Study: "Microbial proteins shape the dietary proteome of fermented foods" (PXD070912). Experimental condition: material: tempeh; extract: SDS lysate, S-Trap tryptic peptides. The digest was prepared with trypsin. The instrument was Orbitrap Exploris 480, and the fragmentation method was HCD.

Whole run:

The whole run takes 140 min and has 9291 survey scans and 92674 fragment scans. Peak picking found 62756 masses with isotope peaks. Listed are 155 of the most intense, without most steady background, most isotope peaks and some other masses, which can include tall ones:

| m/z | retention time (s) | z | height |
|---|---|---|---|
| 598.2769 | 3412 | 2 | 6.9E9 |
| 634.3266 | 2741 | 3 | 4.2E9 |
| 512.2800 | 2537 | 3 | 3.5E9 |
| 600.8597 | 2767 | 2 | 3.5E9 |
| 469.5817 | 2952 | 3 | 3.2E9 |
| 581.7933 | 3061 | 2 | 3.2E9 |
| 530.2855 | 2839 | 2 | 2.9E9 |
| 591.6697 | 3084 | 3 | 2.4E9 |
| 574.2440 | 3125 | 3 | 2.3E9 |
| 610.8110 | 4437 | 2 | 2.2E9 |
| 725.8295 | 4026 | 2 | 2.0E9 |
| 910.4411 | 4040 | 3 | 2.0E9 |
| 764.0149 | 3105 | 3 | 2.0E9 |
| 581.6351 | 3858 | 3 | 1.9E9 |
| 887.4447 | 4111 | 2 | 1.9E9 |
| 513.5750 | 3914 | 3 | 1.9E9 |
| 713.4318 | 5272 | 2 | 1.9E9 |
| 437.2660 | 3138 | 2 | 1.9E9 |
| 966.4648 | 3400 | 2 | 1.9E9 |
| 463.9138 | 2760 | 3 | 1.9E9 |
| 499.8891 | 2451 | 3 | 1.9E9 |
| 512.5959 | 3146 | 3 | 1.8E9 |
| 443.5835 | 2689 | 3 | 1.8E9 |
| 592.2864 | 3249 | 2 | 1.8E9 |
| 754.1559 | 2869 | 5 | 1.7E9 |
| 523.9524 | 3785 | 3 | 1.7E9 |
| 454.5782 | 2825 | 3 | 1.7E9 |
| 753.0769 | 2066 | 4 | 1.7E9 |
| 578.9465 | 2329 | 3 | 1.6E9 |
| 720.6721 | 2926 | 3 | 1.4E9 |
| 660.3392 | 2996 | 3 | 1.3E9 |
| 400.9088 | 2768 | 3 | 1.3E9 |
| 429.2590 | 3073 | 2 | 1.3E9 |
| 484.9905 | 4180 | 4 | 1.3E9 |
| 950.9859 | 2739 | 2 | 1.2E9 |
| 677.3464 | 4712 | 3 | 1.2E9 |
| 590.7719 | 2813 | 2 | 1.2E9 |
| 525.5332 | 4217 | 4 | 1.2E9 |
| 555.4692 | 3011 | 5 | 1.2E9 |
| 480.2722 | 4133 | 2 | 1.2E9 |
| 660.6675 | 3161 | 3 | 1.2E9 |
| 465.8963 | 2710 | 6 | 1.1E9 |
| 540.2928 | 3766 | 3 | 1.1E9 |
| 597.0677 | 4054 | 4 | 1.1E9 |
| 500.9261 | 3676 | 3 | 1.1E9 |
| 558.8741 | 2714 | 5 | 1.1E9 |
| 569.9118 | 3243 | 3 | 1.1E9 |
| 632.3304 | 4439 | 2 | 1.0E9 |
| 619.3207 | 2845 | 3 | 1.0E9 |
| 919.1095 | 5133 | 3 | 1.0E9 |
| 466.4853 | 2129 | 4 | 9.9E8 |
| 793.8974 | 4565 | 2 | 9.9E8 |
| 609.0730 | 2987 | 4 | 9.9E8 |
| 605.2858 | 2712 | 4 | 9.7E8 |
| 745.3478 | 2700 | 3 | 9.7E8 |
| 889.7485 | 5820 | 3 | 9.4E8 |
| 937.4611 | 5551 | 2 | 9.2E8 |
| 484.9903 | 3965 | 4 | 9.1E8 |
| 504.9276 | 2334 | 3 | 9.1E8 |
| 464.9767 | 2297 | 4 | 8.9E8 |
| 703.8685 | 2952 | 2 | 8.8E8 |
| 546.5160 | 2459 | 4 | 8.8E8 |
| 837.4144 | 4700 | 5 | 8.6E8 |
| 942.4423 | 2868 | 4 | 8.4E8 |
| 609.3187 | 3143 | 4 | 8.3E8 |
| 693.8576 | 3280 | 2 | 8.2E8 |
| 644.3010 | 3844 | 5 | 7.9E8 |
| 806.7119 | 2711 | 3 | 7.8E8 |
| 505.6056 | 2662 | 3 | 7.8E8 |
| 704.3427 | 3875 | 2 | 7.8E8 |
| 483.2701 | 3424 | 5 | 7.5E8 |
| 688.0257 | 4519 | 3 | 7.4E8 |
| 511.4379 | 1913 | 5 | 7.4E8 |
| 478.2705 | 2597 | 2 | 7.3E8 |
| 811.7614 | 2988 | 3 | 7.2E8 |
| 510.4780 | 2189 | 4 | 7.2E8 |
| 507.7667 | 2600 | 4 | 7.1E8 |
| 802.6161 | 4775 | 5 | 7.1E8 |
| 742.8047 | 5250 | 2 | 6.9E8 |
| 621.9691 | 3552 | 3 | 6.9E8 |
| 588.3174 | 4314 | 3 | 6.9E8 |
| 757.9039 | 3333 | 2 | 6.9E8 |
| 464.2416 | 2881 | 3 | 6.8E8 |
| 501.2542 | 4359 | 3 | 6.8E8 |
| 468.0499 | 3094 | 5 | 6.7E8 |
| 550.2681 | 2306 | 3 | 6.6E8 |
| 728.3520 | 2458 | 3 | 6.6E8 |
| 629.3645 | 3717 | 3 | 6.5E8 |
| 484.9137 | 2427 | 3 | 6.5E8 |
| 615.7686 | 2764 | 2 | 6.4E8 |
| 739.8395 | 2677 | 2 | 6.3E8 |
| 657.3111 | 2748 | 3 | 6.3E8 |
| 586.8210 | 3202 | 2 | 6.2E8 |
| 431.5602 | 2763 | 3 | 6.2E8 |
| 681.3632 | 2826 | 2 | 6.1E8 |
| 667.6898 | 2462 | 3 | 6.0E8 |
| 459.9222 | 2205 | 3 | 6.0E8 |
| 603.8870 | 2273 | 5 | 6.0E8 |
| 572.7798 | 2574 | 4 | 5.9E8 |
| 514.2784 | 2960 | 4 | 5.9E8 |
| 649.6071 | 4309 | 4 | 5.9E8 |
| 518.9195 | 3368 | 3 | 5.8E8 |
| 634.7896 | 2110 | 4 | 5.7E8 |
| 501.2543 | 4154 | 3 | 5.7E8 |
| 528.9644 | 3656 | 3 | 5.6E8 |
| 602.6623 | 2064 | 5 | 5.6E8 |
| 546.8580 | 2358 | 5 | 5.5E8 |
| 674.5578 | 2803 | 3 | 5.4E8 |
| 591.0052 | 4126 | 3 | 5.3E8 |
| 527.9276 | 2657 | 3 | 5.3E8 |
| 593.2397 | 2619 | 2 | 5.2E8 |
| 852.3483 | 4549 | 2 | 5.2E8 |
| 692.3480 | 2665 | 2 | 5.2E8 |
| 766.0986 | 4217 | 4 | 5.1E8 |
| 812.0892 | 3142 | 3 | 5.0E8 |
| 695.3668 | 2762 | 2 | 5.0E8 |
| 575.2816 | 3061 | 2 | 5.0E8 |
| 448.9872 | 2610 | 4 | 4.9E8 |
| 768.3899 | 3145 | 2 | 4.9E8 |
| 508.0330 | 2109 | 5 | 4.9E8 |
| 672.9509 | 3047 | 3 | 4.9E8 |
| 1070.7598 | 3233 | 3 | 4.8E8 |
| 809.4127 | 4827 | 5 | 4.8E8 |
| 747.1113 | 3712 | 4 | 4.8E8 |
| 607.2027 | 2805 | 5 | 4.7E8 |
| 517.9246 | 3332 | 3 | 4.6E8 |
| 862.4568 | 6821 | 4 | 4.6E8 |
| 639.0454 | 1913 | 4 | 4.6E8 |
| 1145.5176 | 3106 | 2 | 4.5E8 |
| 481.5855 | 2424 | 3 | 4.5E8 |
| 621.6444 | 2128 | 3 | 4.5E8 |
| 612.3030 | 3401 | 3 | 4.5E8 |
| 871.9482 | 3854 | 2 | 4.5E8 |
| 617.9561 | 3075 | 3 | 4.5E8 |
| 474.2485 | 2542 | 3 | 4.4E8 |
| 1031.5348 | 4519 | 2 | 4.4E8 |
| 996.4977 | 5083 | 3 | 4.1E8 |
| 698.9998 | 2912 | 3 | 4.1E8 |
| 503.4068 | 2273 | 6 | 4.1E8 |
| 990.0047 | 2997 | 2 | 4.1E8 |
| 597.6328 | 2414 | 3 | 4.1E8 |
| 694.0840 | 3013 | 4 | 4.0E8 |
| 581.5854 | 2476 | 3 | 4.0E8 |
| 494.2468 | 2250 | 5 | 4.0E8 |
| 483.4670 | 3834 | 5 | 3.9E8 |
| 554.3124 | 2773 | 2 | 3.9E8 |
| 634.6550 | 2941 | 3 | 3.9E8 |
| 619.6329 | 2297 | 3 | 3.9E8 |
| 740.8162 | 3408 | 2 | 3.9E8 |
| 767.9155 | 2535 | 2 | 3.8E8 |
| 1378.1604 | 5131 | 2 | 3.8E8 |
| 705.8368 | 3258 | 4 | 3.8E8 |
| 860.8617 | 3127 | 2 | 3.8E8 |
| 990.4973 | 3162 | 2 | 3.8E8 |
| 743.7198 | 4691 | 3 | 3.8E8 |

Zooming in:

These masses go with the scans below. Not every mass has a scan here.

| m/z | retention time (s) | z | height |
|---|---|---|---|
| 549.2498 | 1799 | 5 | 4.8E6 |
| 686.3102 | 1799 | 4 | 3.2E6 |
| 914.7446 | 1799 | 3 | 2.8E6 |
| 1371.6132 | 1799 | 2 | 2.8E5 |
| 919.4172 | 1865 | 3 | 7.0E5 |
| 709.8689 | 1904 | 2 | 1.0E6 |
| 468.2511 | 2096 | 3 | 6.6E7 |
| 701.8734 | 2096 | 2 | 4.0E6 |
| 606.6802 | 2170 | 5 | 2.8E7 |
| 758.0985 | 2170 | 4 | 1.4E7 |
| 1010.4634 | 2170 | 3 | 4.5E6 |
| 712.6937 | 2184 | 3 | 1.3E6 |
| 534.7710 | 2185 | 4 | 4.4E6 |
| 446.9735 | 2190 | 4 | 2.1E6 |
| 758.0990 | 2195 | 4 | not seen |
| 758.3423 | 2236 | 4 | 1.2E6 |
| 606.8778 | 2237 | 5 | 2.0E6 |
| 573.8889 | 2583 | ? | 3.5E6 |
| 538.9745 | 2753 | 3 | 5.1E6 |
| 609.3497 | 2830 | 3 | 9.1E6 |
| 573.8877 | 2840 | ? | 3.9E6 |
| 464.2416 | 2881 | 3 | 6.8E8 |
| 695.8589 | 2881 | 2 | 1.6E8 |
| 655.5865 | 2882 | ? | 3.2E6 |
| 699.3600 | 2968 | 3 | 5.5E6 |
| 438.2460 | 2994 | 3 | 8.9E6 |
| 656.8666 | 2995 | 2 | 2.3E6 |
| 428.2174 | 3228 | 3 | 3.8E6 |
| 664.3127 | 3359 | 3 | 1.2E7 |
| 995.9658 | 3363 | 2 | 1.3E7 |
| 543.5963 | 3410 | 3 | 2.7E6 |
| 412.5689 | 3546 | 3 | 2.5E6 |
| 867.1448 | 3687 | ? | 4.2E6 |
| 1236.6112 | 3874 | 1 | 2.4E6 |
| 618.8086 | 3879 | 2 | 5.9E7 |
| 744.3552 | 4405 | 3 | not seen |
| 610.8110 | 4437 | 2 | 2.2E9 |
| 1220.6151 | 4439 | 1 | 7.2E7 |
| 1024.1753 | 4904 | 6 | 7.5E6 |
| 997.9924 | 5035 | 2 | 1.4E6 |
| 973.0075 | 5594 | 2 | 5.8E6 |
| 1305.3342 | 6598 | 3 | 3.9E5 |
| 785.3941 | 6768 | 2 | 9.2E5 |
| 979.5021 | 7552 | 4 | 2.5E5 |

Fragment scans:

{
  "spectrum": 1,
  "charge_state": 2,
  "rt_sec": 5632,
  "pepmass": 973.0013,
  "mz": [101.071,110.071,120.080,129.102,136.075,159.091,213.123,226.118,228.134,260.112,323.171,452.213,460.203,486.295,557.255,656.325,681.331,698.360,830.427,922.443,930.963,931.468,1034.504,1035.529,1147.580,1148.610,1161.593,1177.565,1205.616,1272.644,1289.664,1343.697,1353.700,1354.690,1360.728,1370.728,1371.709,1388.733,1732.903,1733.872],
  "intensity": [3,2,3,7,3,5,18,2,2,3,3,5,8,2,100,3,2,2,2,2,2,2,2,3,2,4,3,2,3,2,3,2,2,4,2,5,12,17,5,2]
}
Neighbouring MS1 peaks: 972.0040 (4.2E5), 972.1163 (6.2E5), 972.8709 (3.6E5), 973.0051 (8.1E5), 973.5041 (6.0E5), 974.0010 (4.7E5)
Match: QVKNNNPFSFLVPPQES [probable, 90%]
Labelled peaks:
y4: 460.203
y5: 557.255
y6: 656.325
b2: 228.134
b6: 698.360
b11: 1289.664
b12: 1388.733
b6-NH3: 681.331
b11-NH3: 1272.644
b12-H2O: 1370.728
b12-NH3: 1371.709
a1: 101.071
a12: 1360.728
int. PQ: 226.118
int. PPQ: 323.171
int. PPQE: 452.213
Imm-F: 120.080

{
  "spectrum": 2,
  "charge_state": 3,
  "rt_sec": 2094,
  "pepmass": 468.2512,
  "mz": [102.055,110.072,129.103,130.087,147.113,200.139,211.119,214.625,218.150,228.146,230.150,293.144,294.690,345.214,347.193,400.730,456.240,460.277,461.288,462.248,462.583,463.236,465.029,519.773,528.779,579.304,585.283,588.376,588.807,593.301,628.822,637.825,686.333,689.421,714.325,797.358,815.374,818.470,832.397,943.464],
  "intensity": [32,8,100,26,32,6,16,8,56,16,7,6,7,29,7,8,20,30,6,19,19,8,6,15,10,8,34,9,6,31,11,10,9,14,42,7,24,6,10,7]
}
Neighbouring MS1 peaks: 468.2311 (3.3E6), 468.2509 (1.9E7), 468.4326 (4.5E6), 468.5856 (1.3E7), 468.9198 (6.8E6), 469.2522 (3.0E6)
Match: ARPMEETKLEAK [confident, 99%]
Labelled peaks:
y1: 147.113
y2: 218.150
y3: 347.193
y4: 460.277
y5: 588.376
y5++: 294.690
y6: 689.421
y6++: 345.214
y7: 818.470
b2: 228.146
b4: 456.240
b5: 585.283
b5++: 293.144
b6: 714.325
b7: 815.374
b8: 943.464
b9++: 528.779
b10++: 593.301
b11++: 628.822
y1-H2O: 129.103
y1-NH3: 130.087
y2-H2O: 200.139
y7-H2O++: 400.730
y10-H2O++: 579.304
b2-NH3: 211.119
b7-H2O: 797.358
b8-H2O++: 463.236
b9-H2O++: 519.773
a6: 686.333
parent-H2O+++: 462.248
int. TK: 230.150
Imm-E: 102.055
parent-H2O+++ isotope: 462.583

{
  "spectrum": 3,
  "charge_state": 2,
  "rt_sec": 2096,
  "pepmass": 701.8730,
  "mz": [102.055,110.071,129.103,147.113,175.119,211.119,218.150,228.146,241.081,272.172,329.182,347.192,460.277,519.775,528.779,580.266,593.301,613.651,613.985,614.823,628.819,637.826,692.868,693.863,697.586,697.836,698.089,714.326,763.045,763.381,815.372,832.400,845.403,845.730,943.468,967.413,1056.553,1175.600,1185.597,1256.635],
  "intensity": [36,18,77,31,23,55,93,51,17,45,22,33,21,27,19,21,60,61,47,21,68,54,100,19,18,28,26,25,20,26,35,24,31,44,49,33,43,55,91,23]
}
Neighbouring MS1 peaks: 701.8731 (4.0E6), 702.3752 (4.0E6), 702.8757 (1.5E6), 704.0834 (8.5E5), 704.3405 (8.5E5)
Same neutral mass as scan 2, in a different charge state and at about the same time. The peaks in common include that scan's b8, b9++, b10++, b11++, y1, y2, y3 and y4.
Match: ARPMEETKLEAK [confident, 99%]
Labelled peaks:
y1: 147.113
y2: 218.150
y3: 347.192
y4: 460.277
y10: 1175.600
b2: 228.146
b6: 714.326
b7: 815.372
b8: 943.468
b9: 1056.553
b9++: 528.779
b10: 1185.597
b10++: 593.301
b11: 1256.635
b11++: 628.819
y1-H2O: 129.103
y3-H2O: 329.182
b2-NH3: 211.119
b9-H2O++: 519.775
parent-H2O++: 692.868
Imm-E: 102.055

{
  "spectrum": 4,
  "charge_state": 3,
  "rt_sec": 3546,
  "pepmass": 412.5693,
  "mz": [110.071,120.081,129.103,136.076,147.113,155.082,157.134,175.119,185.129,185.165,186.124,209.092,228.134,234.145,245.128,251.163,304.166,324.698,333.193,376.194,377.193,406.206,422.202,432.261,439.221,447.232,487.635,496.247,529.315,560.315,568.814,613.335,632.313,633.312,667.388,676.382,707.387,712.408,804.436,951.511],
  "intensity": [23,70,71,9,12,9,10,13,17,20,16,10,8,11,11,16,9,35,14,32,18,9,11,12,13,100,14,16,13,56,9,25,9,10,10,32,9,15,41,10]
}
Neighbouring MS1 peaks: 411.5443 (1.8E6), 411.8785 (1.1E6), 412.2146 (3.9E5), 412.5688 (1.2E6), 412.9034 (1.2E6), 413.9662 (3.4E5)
Match: VGKFPFLANSR [confident, 99%]
Labelled peaks:
y1: 175.119
y3: 376.194
y4: 447.232
y5: 560.315
y6: 707.387
y7: 804.436
y8: 951.511
y10++: 568.814
b4: 432.261
b5: 529.315
b6: 676.382
y2-NH3: 245.128
a2: 129.103
int. LA-CO: 157.134
int. LA: 185.129
int. GK: 186.124
int. GKF: 333.193
Imm-F: 120.081

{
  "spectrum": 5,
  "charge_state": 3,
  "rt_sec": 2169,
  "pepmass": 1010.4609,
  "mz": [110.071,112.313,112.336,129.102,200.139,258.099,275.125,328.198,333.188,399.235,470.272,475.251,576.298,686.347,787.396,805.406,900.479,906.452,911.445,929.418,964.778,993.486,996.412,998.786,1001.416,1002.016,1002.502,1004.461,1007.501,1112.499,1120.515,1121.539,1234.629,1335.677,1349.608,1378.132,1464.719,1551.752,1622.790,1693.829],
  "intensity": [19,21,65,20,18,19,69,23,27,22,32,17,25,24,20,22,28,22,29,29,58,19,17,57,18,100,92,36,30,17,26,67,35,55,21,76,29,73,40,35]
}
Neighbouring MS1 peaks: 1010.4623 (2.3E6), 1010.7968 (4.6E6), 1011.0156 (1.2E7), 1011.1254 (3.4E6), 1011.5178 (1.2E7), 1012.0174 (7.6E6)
Match: HHGSTGVNPGIDTHNQQHGTTGGYAGDTGR [possible, 60%]
Labelled peaks:
y3: 333.188
y12: 1112.499
y18++: 929.418
y22++: 1120.515
y27++: 1349.608
y28++: 1378.132
y29+++: 964.778
b2: 275.125
parent-H2O+++: 1004.461
Imm-H: 110.071
Likely co-fragmented peptide: AKQAASETLNTTTQTAQEK/2 at m/z 1011.02, with b2 200.139, b3 328.198, b4 399.235, b5 470.272, y4 475.251, y5 576.298, b7 686.347, b8 787.396, y7 805.406, b9 900.479, y8 906.452, y9 1007.501, y10 1121.539, y11 1234.629, y12 1335.677, y13 1464.719, y14 1551.752, y15 1622.790, y16 1693.829

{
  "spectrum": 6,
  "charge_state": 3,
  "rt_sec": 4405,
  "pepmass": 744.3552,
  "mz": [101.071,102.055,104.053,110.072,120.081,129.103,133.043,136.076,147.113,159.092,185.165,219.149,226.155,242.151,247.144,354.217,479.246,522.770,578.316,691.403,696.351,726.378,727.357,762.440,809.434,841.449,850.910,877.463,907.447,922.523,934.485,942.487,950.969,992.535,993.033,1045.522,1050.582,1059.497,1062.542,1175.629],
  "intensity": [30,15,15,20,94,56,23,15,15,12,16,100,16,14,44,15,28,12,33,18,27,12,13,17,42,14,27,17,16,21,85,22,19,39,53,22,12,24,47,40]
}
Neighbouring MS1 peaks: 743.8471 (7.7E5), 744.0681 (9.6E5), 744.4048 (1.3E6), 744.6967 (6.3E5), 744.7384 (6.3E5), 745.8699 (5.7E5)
Match: LGC(cam)SISALDKSSDDYEMIVK [probable, 90%]
Labelled peaks:
y1: 147.113
y15++: 850.910
y16++: 907.447
y17++: 950.969
y19++: 1059.497
y1-H2O: 129.103
Imm-E: 102.055
Imm-M: 104.053
Imm-C(cam): 133.043
Imm-Y: 136.076
Likely co-fragmented peptide: FVPKQPNMILQGDAIVTSSGK/3 at m/z 744.06, with b2 247.144, y5 479.246, y6 578.316, y7 691.403, y8 762.440, y9 877.463, y10 934.485, b8 942.487, y11 1062.542, y12 1175.629

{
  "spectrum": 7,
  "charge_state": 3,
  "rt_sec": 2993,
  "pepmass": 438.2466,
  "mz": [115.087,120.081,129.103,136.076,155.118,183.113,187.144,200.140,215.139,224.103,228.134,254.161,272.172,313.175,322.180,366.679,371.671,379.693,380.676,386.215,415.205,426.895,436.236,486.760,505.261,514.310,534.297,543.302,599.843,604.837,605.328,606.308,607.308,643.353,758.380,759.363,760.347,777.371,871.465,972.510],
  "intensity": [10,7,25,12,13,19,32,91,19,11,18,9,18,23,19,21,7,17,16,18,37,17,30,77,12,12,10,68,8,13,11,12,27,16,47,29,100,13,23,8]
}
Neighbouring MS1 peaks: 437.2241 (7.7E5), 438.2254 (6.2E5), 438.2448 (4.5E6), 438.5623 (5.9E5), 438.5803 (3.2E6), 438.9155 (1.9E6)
Match: NLLTLDEKNPR [confident, 99%]
Labelled peaks:
y2: 272.172
y3: 386.215
y4: 514.310
y5: 643.353
y5++: 322.180
y6: 758.380
y6++: 379.693
y7: 871.465
y7++: 436.236
y8: 972.510
y8++: 486.760
y9++: 543.302
y10++: 599.843
b2: 228.134
y2-H2O: 254.161
y5-H2O++: 313.175
y9-H2O++: 534.297
a2: 200.140
int. LT-CO: 187.144
int. LT: 215.139

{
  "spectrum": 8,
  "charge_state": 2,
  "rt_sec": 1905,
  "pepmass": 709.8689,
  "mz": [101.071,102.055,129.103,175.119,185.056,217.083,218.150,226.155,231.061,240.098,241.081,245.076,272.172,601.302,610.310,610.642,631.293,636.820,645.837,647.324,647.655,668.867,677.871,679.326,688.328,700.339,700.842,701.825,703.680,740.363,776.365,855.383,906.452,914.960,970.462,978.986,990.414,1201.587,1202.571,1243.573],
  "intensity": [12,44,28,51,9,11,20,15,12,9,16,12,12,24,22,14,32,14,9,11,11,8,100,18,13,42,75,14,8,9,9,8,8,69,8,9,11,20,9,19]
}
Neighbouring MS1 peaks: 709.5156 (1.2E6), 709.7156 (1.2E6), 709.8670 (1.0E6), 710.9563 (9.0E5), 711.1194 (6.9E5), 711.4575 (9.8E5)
Relative to scan 2, this peptide measures about 15.99 Da heavier. The peaks in common include scan 2's y2. Moved by the same mass, divided by the ion's charge: scan 2's b10++ to 601.302, b11++ to 636.820.
Match: ARPM(ox)EETKLEAK [possible, 60%]
Labelled peaks:
y2: 218.150
b10: 1201.587
b10++: 601.302
b11++: 636.820
y1-H2O: 129.103
parent-CH4SO++: 677.871
Imm-E: 102.055

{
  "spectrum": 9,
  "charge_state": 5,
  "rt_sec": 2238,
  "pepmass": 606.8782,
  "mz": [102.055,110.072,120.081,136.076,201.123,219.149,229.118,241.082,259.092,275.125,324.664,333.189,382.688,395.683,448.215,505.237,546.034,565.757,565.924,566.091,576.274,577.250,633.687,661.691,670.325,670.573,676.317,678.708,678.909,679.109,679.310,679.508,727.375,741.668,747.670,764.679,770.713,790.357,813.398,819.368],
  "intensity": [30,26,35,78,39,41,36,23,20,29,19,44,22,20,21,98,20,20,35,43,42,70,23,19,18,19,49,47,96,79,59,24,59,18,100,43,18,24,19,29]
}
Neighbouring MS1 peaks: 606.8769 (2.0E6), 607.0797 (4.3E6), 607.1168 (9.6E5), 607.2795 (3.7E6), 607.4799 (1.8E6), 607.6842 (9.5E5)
Match: HHGSTGVNPGIDTHNQQHGTTGGYAGDTGR isolated at M+1 [likely, 65%]; or HHGSTGVNPGIDTHN(deam)QQHGTTGGYAGDTGR [unlikely, 10%]
Either deamidation, or the instrument picked a heavier isotope.
Labelled peaks (first sequence):
y3: 333.189
y4: 448.215
y5: 505.237
y6: 576.274
b2: 275.125
b6: 577.250
b7: 676.317
b8: 790.357
b8++: 395.683
Imm-H: 110.072
Imm-Y: 136.076

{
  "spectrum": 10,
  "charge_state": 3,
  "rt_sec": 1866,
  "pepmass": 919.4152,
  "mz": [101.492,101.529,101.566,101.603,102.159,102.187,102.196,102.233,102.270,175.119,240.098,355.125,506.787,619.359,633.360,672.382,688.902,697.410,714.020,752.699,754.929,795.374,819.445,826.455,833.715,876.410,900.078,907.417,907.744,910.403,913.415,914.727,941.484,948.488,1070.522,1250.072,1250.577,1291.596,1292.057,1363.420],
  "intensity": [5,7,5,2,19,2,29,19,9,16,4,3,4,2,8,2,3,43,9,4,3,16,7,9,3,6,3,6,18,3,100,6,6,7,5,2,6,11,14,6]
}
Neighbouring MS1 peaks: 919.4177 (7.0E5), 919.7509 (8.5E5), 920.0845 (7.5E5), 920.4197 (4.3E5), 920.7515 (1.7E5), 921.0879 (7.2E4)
Match: EQDEDEDED(me)EDKPRPSRPSQGKR [unlikely, 10%]; or EQDEDEDE(me)DEDKPRPSRPSQGKR [unlikely, 10%]; or EQDEDEDEDE(me)DKPRPSRPSQGKR [unlikely, 5%]; or EQDEDED(me)EDEDKPRPSRPSQGKR [unlikely, 5%]
The site of the modification is ambiguous.
Labelled peaks (first sequence):
y1: 175.119
y6: 672.382
y9++: 506.787
y11++: 633.360
y12++: 697.410
y13++: 754.929
y14++: 819.445
y16++: 948.488
y18++: 1070.522
y20+++: 795.374
y21++: 1250.072
y21+++: 833.715
b11: 1363.420
y12-NH3++: 688.902
b2-H2O: 240.098
b3-H2O: 355.125
parent-H2O+++: 913.415
y21++ isotope: 1250.577

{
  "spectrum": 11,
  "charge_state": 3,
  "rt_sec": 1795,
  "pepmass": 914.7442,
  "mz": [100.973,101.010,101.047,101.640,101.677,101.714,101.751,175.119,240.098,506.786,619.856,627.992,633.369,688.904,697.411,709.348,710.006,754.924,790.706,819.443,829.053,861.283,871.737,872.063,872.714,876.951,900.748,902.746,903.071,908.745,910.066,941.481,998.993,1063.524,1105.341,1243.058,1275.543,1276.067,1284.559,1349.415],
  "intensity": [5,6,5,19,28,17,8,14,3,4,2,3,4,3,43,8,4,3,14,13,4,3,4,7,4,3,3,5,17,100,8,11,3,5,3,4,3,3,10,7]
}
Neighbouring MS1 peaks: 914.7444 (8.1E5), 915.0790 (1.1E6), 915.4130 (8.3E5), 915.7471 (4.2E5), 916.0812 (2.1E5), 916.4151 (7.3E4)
Match: EQDEDEDEDEDKPRPSRPSQGKR [confident, 99%]
Labelled peaks:
y1: 175.119
y9++: 506.786
y11++: 633.369
y12++: 697.411
y13++: 754.924
y14++: 819.443
y15++: 876.951
y16++: 941.481
y17++: 998.993
y18++: 1063.524
y20+++: 790.706
y21++: 1243.058
y22+++: 871.737
b7: 861.283
b9: 1105.341
b11: 1349.415
b22++: 1284.559
y12-NH3++: 688.904
b2-H2O: 240.098
b22-H2O++: 1275.543
parent-H2O+++: 908.745
y22+++ isotope: 872.063

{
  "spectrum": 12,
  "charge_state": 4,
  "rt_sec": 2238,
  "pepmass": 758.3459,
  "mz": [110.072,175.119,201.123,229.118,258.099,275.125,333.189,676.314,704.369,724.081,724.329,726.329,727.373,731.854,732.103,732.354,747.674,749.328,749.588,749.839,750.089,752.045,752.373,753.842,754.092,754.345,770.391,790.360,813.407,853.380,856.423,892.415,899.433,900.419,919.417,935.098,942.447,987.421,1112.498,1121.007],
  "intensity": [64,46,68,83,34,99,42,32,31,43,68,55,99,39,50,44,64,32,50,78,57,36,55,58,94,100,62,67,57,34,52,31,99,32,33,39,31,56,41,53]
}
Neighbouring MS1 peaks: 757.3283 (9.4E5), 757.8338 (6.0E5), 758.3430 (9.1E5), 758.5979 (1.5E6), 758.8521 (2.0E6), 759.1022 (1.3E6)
Match: HHGSTGVNPGIDTHN(deam)QQHGTTGGYAGDTGR [possible, 45%]; or HHGSTGVNPGIDTHNQQHGTTGGYAGDTGR isolated at M+1 [unlikely, 15%]; or HHGSTGVNPGIDTHNQ(deam)QHGTTGGYAGDTGR [unlikely, 15%]; or HHGSTGVNPGIDTHNQQ(deam)HGTTGGYAGDTGR [unlikely, 10%]
Labelled peaks (first sequence):
y1: 175.119
y3: 333.189
y9: 853.380
y12: 1112.498
y19++: 987.421
y22++: 1121.007
y22+++: 747.674
y28+++: 919.417
y29++++: 724.081
b2: 275.125
b7: 676.314
b8: 790.360
b15-H2O++: 754.345
parent-H2O++++: 753.842
parent-NH3++++: 754.092
int. ID-CO: 201.123
int. ID: 229.118
Imm-H: 110.072
y29++++ isotope: 724.329

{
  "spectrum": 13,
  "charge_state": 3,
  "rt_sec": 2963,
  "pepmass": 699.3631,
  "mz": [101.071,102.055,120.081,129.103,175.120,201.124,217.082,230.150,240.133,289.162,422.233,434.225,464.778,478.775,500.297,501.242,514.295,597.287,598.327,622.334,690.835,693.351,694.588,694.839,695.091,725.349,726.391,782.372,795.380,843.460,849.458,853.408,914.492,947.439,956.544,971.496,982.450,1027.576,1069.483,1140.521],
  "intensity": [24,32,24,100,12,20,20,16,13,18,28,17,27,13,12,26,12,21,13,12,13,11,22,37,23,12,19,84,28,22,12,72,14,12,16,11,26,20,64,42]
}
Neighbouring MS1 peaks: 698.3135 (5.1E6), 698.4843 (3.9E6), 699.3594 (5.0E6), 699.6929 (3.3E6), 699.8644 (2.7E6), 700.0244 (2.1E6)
Match: TKEKLQDIASEAGQYSAEK [probable, 90%]
Labelled peaks:
y4: 434.225
y5: 597.287
y6: 725.349
y7: 782.372
y8: 853.408
y9: 982.450
y10: 1069.483
y11: 1140.521
b2: 230.150
b7: 843.460
b7++: 422.233
b8: 956.544
b8++: 478.775
b9: 1027.576
b9++: 514.295
b11++: 622.334
y1-H2O: 129.103
parent-H2O+++: 693.351
int. SE: 217.082
Imm-Q: 101.071
Imm-E: 102.055

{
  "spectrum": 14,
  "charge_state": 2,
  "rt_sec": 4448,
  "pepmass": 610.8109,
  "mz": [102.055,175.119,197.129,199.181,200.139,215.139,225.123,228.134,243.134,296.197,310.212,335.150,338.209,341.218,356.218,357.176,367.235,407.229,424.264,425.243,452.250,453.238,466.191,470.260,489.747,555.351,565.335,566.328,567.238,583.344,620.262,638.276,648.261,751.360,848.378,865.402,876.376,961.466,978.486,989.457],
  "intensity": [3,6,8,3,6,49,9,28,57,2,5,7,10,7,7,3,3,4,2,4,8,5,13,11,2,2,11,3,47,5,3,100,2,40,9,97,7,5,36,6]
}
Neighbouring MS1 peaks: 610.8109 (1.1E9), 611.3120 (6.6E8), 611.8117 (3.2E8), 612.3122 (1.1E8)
Match: ELINLATMC(cam)R [confident, 99%]
Labelled peaks:
y1: 175.119
y2: 335.150
y3: 466.191
y4: 567.238
y5: 638.276
y6: 751.360
y7: 865.402
y8: 978.486
y8++: 489.747
b2: 243.134
b3: 356.218
b4: 470.260
b5: 583.344
y5-H2O: 620.262
y7-NH3: 848.378
y8-NH3: 961.466
b2-H2O: 225.123
b3-H2O: 338.209
b4-H2O: 452.250
b4-NH3: 453.238
b5-H2O: 565.335
a1: 102.055
a2: 215.139
a5: 555.351
int. IN-CO: 200.139
int. IN: 228.134
int. LIN: 341.218

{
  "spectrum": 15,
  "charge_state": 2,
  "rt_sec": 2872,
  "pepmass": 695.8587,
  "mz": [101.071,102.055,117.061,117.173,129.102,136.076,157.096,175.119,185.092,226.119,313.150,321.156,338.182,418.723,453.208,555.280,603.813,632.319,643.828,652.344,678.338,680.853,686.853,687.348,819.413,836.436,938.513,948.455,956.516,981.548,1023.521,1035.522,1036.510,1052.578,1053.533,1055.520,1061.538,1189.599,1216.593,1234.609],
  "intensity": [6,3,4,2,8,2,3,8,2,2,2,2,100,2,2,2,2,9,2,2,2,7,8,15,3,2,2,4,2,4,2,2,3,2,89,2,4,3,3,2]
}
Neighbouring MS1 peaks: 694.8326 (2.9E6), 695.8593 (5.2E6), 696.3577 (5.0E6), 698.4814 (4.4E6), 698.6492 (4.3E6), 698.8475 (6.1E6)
Match: SPQLENLRDYR [confident, 99%]
Labelled peaks:
y1: 175.119
y2: 338.182
y3: 453.208
y6: 836.436
y6++: 418.723
y9++: 603.813
y10++: 652.344
b2: 185.092
b3: 313.150
b5: 555.280
b8: 938.513
b9: 1053.533
b10: 1216.593
y2-NH3: 321.156
y6-NH3: 819.413
y7-NH3: 948.455
y8-NH3: 1061.538
y9-NH3: 1189.599
y10-NH3++: 643.828
b9-H2O: 1035.522
b9-NH3: 1036.510
a2: 157.096
parent-H2O++: 686.853
parent-NH3++: 687.348
int. PQ: 226.119
Imm-Q: 101.071
Imm-E: 102.055
Imm-Y: 136.076

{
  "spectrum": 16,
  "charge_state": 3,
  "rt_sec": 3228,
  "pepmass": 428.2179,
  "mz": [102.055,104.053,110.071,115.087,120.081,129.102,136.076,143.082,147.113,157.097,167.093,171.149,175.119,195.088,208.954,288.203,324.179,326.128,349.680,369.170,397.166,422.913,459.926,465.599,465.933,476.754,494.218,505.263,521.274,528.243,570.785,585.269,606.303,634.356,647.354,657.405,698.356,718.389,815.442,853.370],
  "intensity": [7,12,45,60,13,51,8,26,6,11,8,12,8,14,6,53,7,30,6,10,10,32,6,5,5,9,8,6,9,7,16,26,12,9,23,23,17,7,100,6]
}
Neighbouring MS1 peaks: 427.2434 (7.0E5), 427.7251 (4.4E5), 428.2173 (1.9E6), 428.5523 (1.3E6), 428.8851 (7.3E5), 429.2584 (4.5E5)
Match: AAMGHPAPFDLR [confident, 99%]
Labelled peaks:
y1: 175.119
y2: 288.203
y5: 647.354
y5++: 324.179
y6: 718.389
y7: 815.442
y8++: 476.754
y9++: 505.263
y10++: 570.785
y11++: 606.303
b2: 143.082
a2: 115.087
int. GH-CO: 167.093
int. GH: 195.088
int. MGH: 326.128
int. AMGH: 397.166
int. PAPFD: 528.243
Imm-M: 104.053
Imm-H: 110.071
Imm-F: 120.081

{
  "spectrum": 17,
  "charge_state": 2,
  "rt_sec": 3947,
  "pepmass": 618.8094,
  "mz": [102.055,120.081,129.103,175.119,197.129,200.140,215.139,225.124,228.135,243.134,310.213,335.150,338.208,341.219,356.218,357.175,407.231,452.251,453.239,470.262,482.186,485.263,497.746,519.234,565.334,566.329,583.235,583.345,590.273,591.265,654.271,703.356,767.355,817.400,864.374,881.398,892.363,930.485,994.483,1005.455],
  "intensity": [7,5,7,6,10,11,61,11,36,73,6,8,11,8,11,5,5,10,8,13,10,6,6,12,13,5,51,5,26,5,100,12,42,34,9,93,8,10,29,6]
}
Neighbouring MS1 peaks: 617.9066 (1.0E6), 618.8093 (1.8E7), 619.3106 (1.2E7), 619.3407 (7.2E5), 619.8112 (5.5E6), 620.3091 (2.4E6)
Compared with scan 14, the neutral mass is about 16.00 Da heavier. Recurring here: scan 14's b2, b3, b4, b5, y1 and y2. Shifted by that mass: scan 14's y3 to 482.186, y4 to 583.235, y5 to 654.271, y6 to 767.355, y7 to 881.398.
Match: ELINLATM(ox)C(cam)R [confident, 99%]
Labelled peaks:
y1: 175.119
y2: 335.150
y3: 482.186
y4: 583.235
y5: 654.271
y6: 767.355
y7: 881.398
y8: 994.483
y8++: 497.746
b2: 243.134
b3: 356.218
b4: 470.262
b5: 583.345
y4-CH4SO: 519.234
y5-CH4SO: 590.273
y6-CH4SO: 703.356
y7-CH4SO: 817.400
y7-NH3: 864.374
y8-CH4SO: 930.485
b2-H2O: 225.124
b3-H2O: 338.208
b4-H2O: 452.251
b4-NH3: 453.239
b5-H2O: 565.334
a1: 102.055
a2: 215.139
int. IN-CO: 200.140
int. IN: 228.135
int. LIN: 341.219

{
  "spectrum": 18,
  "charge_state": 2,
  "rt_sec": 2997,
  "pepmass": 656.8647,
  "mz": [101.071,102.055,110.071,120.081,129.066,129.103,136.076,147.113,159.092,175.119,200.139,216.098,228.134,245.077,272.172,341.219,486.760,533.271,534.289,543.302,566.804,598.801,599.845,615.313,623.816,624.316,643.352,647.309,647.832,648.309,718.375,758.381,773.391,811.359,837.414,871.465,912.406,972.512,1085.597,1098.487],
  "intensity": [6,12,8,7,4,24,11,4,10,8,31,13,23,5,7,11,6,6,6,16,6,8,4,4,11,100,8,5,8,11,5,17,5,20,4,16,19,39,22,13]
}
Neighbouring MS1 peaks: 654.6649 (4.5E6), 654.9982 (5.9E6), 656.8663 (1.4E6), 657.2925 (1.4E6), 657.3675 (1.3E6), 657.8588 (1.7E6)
Same neutral mass as scan 7, at another charge and at about the same time. Shared peaks include that scan's y2, y5, y6, y7, y8, y8++, y9++ and y10++.
Match: NLLTLDEKNPR [confident, 99%]
Labelled peaks:
y1: 175.119
y2: 272.172
y5: 643.352
y6: 758.381
y7: 871.465
y8: 972.512
y8++: 486.760
y9: 1085.597
y9++: 543.302
y10++: 599.845
b2: 228.134
b3: 341.219
a2: 200.139
Imm-E: 102.055
Likely co-fragmented peptide: TNWTYDSAEAR/2 at m/z 657.29, with b2 216.098, y5 533.271, y7 811.359, y8 912.406, y9 1098.487

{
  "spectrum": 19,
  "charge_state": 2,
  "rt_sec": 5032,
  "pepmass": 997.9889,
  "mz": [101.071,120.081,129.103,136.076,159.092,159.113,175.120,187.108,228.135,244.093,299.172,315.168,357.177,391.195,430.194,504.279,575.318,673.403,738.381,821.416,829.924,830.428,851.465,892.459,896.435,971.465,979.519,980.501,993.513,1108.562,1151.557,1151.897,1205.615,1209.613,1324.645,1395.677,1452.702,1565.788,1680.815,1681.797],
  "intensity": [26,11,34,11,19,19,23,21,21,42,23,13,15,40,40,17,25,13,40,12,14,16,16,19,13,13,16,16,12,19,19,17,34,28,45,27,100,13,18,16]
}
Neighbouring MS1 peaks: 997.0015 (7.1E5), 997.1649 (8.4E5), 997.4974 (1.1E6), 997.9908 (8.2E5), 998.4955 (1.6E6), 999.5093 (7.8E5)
Match: SVQDLGADTEQIYAITDR [confident, 99%]
Labelled peaks:
y1: 175.120
y3: 391.195
y4: 504.279
y5: 575.318
y6: 738.381
y7: 851.465
y8: 979.519
y9: 1108.562
y10: 1209.613
y11: 1324.645
y12: 1395.677
y13: 1452.702
y14: 1565.788
y15: 1680.815
b2: 187.108
b3: 315.168
b4: 430.194
a2: 159.113
int. VQ: 228.135
int. QD: 244.093
int. QDL: 357.177
Imm-Q: 101.071
Imm-Y: 136.076

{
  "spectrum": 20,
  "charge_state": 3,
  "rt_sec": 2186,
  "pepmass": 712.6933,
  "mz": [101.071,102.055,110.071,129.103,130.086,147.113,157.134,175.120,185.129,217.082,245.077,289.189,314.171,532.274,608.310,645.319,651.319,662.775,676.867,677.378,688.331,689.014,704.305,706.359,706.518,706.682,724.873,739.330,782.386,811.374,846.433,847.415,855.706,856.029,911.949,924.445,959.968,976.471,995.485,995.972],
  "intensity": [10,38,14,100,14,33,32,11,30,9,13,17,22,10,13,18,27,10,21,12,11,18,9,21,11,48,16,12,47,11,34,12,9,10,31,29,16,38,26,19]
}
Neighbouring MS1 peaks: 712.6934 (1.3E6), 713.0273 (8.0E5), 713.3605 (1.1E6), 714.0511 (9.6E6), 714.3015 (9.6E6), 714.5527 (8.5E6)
Match: ALEMKDAAKDRTAETTDAAK [probable, 90%]
Labelled peaks:
y1: 147.113
y3: 289.189
y10++: 532.274
y14++: 724.873
y15++: 782.386
y16++: 846.433
y17++: 911.949
y18++: 976.471
y18+++: 651.319
y19+++: 689.014
b2: 185.129
b3: 314.171
b6: 688.331
b17++: 924.445
b18++: 959.968
b19++: 995.485
y1-H2O: 129.103
y1-NH3: 130.086
y12-NH3++: 645.319
a2: 157.134
parent-H2O+++: 706.682
int. TD: 217.082
Imm-E: 102.055

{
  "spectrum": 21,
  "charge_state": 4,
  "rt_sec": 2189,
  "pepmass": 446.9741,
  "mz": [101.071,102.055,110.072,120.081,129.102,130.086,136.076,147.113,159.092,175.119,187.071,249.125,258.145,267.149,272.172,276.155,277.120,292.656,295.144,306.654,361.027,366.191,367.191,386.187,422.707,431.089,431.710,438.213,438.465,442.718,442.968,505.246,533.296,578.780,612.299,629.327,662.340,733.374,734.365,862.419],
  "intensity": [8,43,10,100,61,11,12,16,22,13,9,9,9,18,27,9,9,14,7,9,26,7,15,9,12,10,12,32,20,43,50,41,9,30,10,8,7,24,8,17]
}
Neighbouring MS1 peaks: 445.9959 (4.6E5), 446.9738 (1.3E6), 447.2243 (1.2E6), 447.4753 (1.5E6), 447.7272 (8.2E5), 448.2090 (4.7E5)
Match: KKGEGEFFEAEKEEK [confident, 99%]
Labelled peaks:
y1: 147.113
y2: 276.155
y4: 533.296
y4++: 267.149
y5: 662.340
y6: 733.374
y6++: 367.191
y7: 862.419
y7++: 431.710
y8++: 505.246
y9++: 578.780
y9+++: 386.187
b2++: 129.102
b6: 629.327
y1-NH3: 130.086
y2-H2O: 258.145
y7-H2O++: 422.707
b6-NH3: 612.299
b6-NH3++: 306.654
parent-NH3++++: 442.718
int. GE: 187.071
int. EF-CO: 249.125
int. EF: 277.120
int. FF: 295.144
Imm-E: 102.055
Imm-F: 120.081
parent-NH3++++ isotope: 442.968

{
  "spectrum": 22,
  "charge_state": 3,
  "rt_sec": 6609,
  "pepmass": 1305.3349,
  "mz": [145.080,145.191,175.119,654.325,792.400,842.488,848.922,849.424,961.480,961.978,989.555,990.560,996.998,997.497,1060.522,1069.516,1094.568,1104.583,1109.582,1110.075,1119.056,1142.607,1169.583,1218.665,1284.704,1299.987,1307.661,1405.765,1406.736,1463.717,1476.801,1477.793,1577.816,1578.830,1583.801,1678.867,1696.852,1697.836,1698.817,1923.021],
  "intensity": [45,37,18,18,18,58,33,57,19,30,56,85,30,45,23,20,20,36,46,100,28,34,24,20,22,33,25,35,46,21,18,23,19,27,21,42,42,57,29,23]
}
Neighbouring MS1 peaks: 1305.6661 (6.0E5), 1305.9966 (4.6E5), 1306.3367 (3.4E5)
Match: LRHNIGQTSSPDIYNPQAGSVTTATSLDFPALSWLR [probable, 90%]
Labelled peaks:
y1: 175.119
y7: 842.488
y8: 989.555
y9: 1104.583
y15: 1678.867
y21++: 1109.582
b10: 1094.568
b15: 1696.852
b15++: 848.922
b17++: 961.480
b18++: 996.998
b15++ isotope: 849.424
b17++ isotope: 961.978
b18++ isotope: 997.497
y21++ isotope: 1110.075

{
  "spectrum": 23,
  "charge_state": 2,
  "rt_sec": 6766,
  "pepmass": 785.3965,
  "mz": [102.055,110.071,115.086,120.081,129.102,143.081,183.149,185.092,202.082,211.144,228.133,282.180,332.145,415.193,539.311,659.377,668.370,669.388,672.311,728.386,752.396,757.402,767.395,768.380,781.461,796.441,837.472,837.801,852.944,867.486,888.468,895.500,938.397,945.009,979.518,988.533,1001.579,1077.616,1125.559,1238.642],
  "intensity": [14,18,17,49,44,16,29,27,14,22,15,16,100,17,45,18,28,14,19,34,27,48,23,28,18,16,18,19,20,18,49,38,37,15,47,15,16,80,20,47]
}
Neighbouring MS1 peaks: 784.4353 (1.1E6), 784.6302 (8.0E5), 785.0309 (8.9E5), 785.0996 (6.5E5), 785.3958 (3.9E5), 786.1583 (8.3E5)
Match: KESLFFPFELPSE [likely, 70%]
Labelled peaks:
y3: 332.145
b6: 752.396
b9: 1125.559
b10: 1238.642
Imm-E: 102.055
Imm-F: 120.081

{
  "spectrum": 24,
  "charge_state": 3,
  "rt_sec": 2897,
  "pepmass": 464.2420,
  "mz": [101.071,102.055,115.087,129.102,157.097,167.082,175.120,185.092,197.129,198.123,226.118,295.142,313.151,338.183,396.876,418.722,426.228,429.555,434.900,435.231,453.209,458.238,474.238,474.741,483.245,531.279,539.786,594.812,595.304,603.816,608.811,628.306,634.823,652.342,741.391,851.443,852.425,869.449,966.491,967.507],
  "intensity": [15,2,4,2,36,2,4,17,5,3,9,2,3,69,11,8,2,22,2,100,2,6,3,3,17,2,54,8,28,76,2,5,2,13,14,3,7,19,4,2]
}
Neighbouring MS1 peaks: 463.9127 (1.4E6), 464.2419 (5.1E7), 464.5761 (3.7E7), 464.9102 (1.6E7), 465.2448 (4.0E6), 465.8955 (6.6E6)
The same neutral mass as scan 15, at another charge and at about the same time. Recurring here: that scan's b2, b3, y1, y2, y3, y6++, y9++ and y10++.
Match: SPQLENLRDYR [confident, 99%]
Labelled peaks:
y1: 175.120
y2: 338.183
y3: 453.209
y6++: 418.722
y7++: 483.245
y8++: 539.786
y9++: 603.816
y10++: 652.342
y10+++: 435.231
b2: 185.092
b3: 313.151
y7-H2O++: 474.238
y9-H2O++: 594.812
y9-NH3++: 595.304
b2-H2O: 167.082
b3-H2O: 295.142
a2: 157.097
parent-H2O+++: 458.238
int. PQ-CO: 198.123
int. PQ: 226.118
Imm-Q: 101.071
Imm-E: 102.055
y7-H2O++ isotope: 474.741

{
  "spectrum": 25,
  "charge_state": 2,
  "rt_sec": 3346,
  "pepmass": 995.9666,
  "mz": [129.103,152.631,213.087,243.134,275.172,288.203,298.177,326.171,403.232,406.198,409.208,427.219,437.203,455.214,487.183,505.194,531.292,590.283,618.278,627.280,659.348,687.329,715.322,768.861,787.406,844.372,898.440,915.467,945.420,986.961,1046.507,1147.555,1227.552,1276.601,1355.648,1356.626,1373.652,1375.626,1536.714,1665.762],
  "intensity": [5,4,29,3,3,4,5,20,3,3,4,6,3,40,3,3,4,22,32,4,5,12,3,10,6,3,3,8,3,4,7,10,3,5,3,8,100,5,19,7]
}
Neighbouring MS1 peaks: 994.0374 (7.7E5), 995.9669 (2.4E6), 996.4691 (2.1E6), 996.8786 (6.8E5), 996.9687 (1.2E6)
Match: PDIEYPETMQQQQQQK [confident, 99%]
Labelled peaks:
y2: 275.172
y3: 403.232
y4: 531.292
y5: 659.348
y6: 787.406
y7: 915.467
y8: 1046.507
y9: 1147.555
y10: 1276.601
y11: 1373.652
y11++: 687.329
y12: 1536.714
y12++: 768.861
y13: 1665.762
b2: 213.087
b3: 326.171
b4: 455.214
b5: 618.278
b7: 844.372
b8: 945.420
y1-H2O: 129.103
y7-NH3: 898.440
y11-H2O: 1355.648
y11-NH3: 1356.626
b4-H2O: 437.203
a3: 298.177
a4: 427.219
a5: 590.283
parent-H2O++: 986.961
int. IE: 243.134
int. IEY: 406.198

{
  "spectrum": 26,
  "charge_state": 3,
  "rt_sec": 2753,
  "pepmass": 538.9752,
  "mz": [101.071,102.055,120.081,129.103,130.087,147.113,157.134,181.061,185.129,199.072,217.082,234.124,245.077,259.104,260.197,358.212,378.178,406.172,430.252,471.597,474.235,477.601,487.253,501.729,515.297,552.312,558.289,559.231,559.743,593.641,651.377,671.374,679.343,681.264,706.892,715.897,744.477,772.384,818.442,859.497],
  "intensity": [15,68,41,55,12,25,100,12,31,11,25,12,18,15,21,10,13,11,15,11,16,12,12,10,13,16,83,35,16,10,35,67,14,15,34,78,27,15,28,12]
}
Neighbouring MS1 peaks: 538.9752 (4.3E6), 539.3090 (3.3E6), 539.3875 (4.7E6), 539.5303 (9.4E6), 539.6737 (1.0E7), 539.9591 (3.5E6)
Match: AIEGKDSAVGKLGELK [probable, 90%]
Labelled peaks:
y1: 147.113
y2: 260.197
y13++: 651.377
y14++: 715.897
y14+++: 477.601
y15+++: 515.297
b2: 185.129
b8: 772.384
y1-H2O: 129.103
y1-NH3: 130.087
y14-H2O++: 706.892
a2: 157.134
Imm-E: 102.055

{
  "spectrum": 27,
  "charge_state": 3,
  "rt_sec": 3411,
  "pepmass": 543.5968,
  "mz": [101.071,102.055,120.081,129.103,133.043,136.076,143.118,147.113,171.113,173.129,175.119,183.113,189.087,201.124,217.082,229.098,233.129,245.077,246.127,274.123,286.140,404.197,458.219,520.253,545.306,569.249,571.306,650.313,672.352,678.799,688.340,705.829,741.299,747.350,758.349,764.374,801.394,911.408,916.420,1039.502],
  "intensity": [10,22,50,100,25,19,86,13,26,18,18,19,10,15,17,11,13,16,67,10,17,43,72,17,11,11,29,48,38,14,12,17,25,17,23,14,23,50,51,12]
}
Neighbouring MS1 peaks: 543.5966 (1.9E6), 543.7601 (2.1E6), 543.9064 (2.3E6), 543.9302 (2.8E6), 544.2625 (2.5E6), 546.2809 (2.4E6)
Match: LSEPYKGIGDC(cam)FSR [confident, 99%]
Labelled peaks:
y1: 175.119
y4: 569.249
y6: 741.299
y8: 911.408
y9: 1039.502
y9++: 520.253
y11++: 650.313
y13++: 758.349
b2: 201.124
y12-H2O++: 705.829
b2-H2O: 183.113
a2: 173.129
int. IGD: 286.140
Imm-E: 102.055
Imm-F: 120.081
Imm-C(cam): 133.043
Imm-Y: 136.076

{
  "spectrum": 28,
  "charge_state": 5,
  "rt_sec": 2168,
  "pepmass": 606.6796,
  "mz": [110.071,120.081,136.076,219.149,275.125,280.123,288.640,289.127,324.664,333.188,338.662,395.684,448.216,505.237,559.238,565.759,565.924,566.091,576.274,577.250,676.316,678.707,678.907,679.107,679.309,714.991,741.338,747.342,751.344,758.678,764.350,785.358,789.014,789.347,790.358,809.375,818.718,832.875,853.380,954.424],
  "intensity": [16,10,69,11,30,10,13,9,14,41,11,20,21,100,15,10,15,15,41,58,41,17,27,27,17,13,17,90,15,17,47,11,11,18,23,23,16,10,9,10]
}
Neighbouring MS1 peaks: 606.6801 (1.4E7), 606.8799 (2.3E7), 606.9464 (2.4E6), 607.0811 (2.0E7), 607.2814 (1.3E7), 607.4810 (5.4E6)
Match: HHGSTGVNPGIDTHNQQHGTTGGYAGDTGR [probable, 90%]
Labelled peaks:
y3: 333.188
y4: 448.216
y5: 505.237
y6: 576.274
y6++: 288.640
y9: 853.380
y10: 954.424
y21+++: 714.991
y22+++: 747.342
y23+++: 785.358
b2: 275.125
b6: 577.250
b6++: 289.127
b7: 676.316
b7++: 338.662
b8: 790.358
b8++: 395.684
b23+++: 764.350
b6-H2O: 559.238
b6-H2O++: 280.123
Imm-H: 110.071
Imm-Y: 136.076

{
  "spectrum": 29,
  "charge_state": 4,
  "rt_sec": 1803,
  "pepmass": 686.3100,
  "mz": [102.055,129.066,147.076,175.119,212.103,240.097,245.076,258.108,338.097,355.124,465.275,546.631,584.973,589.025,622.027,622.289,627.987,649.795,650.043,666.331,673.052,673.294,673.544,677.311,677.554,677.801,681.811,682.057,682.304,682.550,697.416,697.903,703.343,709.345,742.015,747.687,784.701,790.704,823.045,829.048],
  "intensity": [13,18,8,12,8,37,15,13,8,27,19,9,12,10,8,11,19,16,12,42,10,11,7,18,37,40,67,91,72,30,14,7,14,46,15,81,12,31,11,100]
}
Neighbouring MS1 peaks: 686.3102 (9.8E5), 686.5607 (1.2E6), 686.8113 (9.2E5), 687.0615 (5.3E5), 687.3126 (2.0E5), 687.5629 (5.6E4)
The same neutral mass as scan 11, in a different charge state and at about the same time. The peaks in common include that scan's y1, y12++ and y20+++.
Match: EQDEDEDEDEDKPRPSRPSQGKR [probable, 90%]
Labelled peaks:
y1: 175.119
y12++: 697.416
y12+++: 465.275
y14+++: 546.631
y15+++: 584.973
y16+++: 627.987
y17+++: 666.331
y18+++: 709.345
y19+++: 747.687
y20+++: 790.704
y21+++: 829.048
b2: 258.108
b2-H2O: 240.097
b3-H2O: 355.124
a1: 102.055
parent-H2O++++: 681.811
parent-NH3++++: 682.057
int. DE: 245.076
parent-NH3++++ isotope: 682.304
parent-NH3++++ 2nd isotope: 682.550

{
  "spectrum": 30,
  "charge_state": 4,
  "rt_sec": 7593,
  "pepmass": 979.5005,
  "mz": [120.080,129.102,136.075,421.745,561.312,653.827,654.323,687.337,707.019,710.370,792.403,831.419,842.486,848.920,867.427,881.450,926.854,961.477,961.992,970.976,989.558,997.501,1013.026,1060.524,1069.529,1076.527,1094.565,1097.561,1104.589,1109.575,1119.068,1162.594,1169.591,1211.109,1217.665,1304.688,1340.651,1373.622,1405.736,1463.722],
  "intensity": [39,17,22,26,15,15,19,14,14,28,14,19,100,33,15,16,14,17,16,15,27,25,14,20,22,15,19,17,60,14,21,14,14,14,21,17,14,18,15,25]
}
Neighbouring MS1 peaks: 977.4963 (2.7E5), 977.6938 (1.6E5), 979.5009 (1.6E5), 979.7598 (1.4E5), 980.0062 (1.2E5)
Match: LRHNIGQTSSPDIYN(deam)PQAGSVTTATSLDFPALSWLR [unlikely, 35%]; or LRHNIGQTSSPDIYNPQ(deam)AGSVTTATSLDFPALSWLR [unlikely, 20%]; or LRHNIGQTSSPDIYNPQAGSVTTATSLDFPALSWLR isolated at M+1 [unlikely, 20%]; or LRHN(deam)IGQTSSPDIYNPQAGSVTTATSLDFPALSWLR [unlikely, 5%]
Labelled peaks (first sequence):
y4: 561.312
y7: 842.486
y7++: 421.745
y8: 989.558
y9: 1104.589
y10: 1217.665
y11: 1304.688
y12: 1405.736
y21++: 1109.575
b10: 1094.565
b12++: 653.827
b13++: 710.370
b18++: 997.501
b20++: 1069.529
b21++: 1119.068
b22++: 1169.591
b28++: 1463.722
y15-NH3++: 831.419
b20-H2O++: 1060.524
b23-H2O++: 1211.109
b26-H2O++: 1340.651
Imm-F: 120.080
Imm-Y: 136.075
b12++ isotope: 654.323

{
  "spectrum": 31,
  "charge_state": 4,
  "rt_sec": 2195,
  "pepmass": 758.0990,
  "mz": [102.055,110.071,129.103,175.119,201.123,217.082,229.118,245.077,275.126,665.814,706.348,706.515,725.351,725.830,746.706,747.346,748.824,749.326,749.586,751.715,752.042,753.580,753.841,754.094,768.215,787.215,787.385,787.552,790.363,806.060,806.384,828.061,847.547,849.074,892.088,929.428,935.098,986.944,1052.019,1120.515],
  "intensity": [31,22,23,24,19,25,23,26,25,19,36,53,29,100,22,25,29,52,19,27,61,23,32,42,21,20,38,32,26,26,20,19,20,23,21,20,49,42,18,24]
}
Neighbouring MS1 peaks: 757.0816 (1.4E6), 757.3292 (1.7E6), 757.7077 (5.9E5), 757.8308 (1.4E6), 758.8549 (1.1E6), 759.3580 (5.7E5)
The same neutral mass as scan 28, at another charge and at about the same time. The peaks in common include that scan's b2, b8 and y22+++.
Match: HHGSTGVNPGIDTHNQQHGTTGGYAGDTGR [possible, 60%]
Labelled peaks:
y1: 175.119
y18++: 929.428
y19++: 986.944
y22++: 1120.515
y22+++: 747.346
b2: 275.126
b8: 790.363
parent-H2O++++: 753.580
parent-NH3++++: 753.841
Imm-H: 110.071
parent-NH3++++ isotope: 754.094

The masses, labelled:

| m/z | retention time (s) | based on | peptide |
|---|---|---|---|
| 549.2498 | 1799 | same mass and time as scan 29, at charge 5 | EQDEDEDEDEDKPRPSRPSQGKR |
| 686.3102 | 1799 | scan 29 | EQDEDEDEDEDKPRPSRPSQGKR |
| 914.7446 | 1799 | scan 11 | EQDEDEDEDEDKPRPSRPSQGKR |
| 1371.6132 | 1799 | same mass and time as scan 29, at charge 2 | EQDEDEDEDEDKPRPSRPSQGKR |
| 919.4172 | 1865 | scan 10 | EQDEDEDED(me)EDKPRPSRPSQGKR (only a guess) |
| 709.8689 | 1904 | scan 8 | ARPM(ox)EETKLEAK (uncertain) |
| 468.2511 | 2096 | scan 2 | ARPMEETKLEAK |
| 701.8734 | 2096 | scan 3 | ARPMEETKLEAK |
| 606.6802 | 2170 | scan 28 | HHGSTGVNPGIDTHNQQHGTTGGYAGDTGR |
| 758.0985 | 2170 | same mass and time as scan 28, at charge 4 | HHGSTGVNPGIDTHNQQHGTTGGYAGDTGR |
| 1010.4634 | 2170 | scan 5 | HHGSTGVNPGIDTHNQQHGTTGGYAGDTGR (uncertain) |
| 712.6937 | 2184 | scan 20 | ALEMKDAAKDRTAETTDAAK |
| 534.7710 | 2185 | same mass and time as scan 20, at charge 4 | ALEMKDAAKDRTAETTDAAK |
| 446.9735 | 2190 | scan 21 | KKGEGEFFEAEKEEK |
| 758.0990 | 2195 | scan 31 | HHGSTGVNPGIDTHNQQHGTTGGYAGDTGR (uncertain) |
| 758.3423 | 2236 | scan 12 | HHGSTGVNPGIDTHN(deam)QQHGTTGGYAGDTGR (modification uncertain) |
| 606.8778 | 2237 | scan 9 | HHGSTGVNPGIDTHNQQHGTTGGYAGDTGR isolated at M+1 (uncertain) |
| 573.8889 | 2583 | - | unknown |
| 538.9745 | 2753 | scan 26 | AIEGKDSAVGKLGELK |
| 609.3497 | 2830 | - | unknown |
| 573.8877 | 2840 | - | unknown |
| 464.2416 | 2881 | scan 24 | SPQLENLRDYR |
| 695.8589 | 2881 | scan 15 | SPQLENLRDYR |
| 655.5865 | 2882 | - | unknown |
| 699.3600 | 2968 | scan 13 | TKEKLQDIASEAGQYSAEK |
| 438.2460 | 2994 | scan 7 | NLLTLDEKNPR |
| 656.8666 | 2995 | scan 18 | NLLTLDEKNPR |
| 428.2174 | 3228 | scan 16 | AAMGHPAPFDLR |
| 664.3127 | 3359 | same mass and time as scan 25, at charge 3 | PDIEYPETMQQQQQQK |
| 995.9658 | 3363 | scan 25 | PDIEYPETMQQQQQQK |
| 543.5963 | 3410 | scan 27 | LSEPYKGIGDC(cam)FSR |
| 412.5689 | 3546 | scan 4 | VGKFPFLANSR |
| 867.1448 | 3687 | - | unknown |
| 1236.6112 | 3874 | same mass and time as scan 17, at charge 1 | ELINLATM(ox)C(cam)R |
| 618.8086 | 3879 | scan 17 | ELINLATM(ox)C(cam)R |
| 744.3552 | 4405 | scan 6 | LGC(cam)SISALDKSSDDYEMIVK |
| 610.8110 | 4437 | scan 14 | ELINLATMC(cam)R |
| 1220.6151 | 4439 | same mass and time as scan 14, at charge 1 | ELINLATMC(cam)R |
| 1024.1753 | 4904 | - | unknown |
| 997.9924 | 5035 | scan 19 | SVQDLGADTEQIYAITDR |
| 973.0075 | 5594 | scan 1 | QVKNNNPFSFLVPPQES |
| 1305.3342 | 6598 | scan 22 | LRHNIGQTSSPDIYNPQAGSVTTATSLDFPALSWLR |
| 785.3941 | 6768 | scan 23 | KESLFFPFELPSE (uncertain) |
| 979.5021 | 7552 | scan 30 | LRHNIGQTSSPDIYN(deam)PQAGSVTTATSLDFPALSWLR (only a guess) |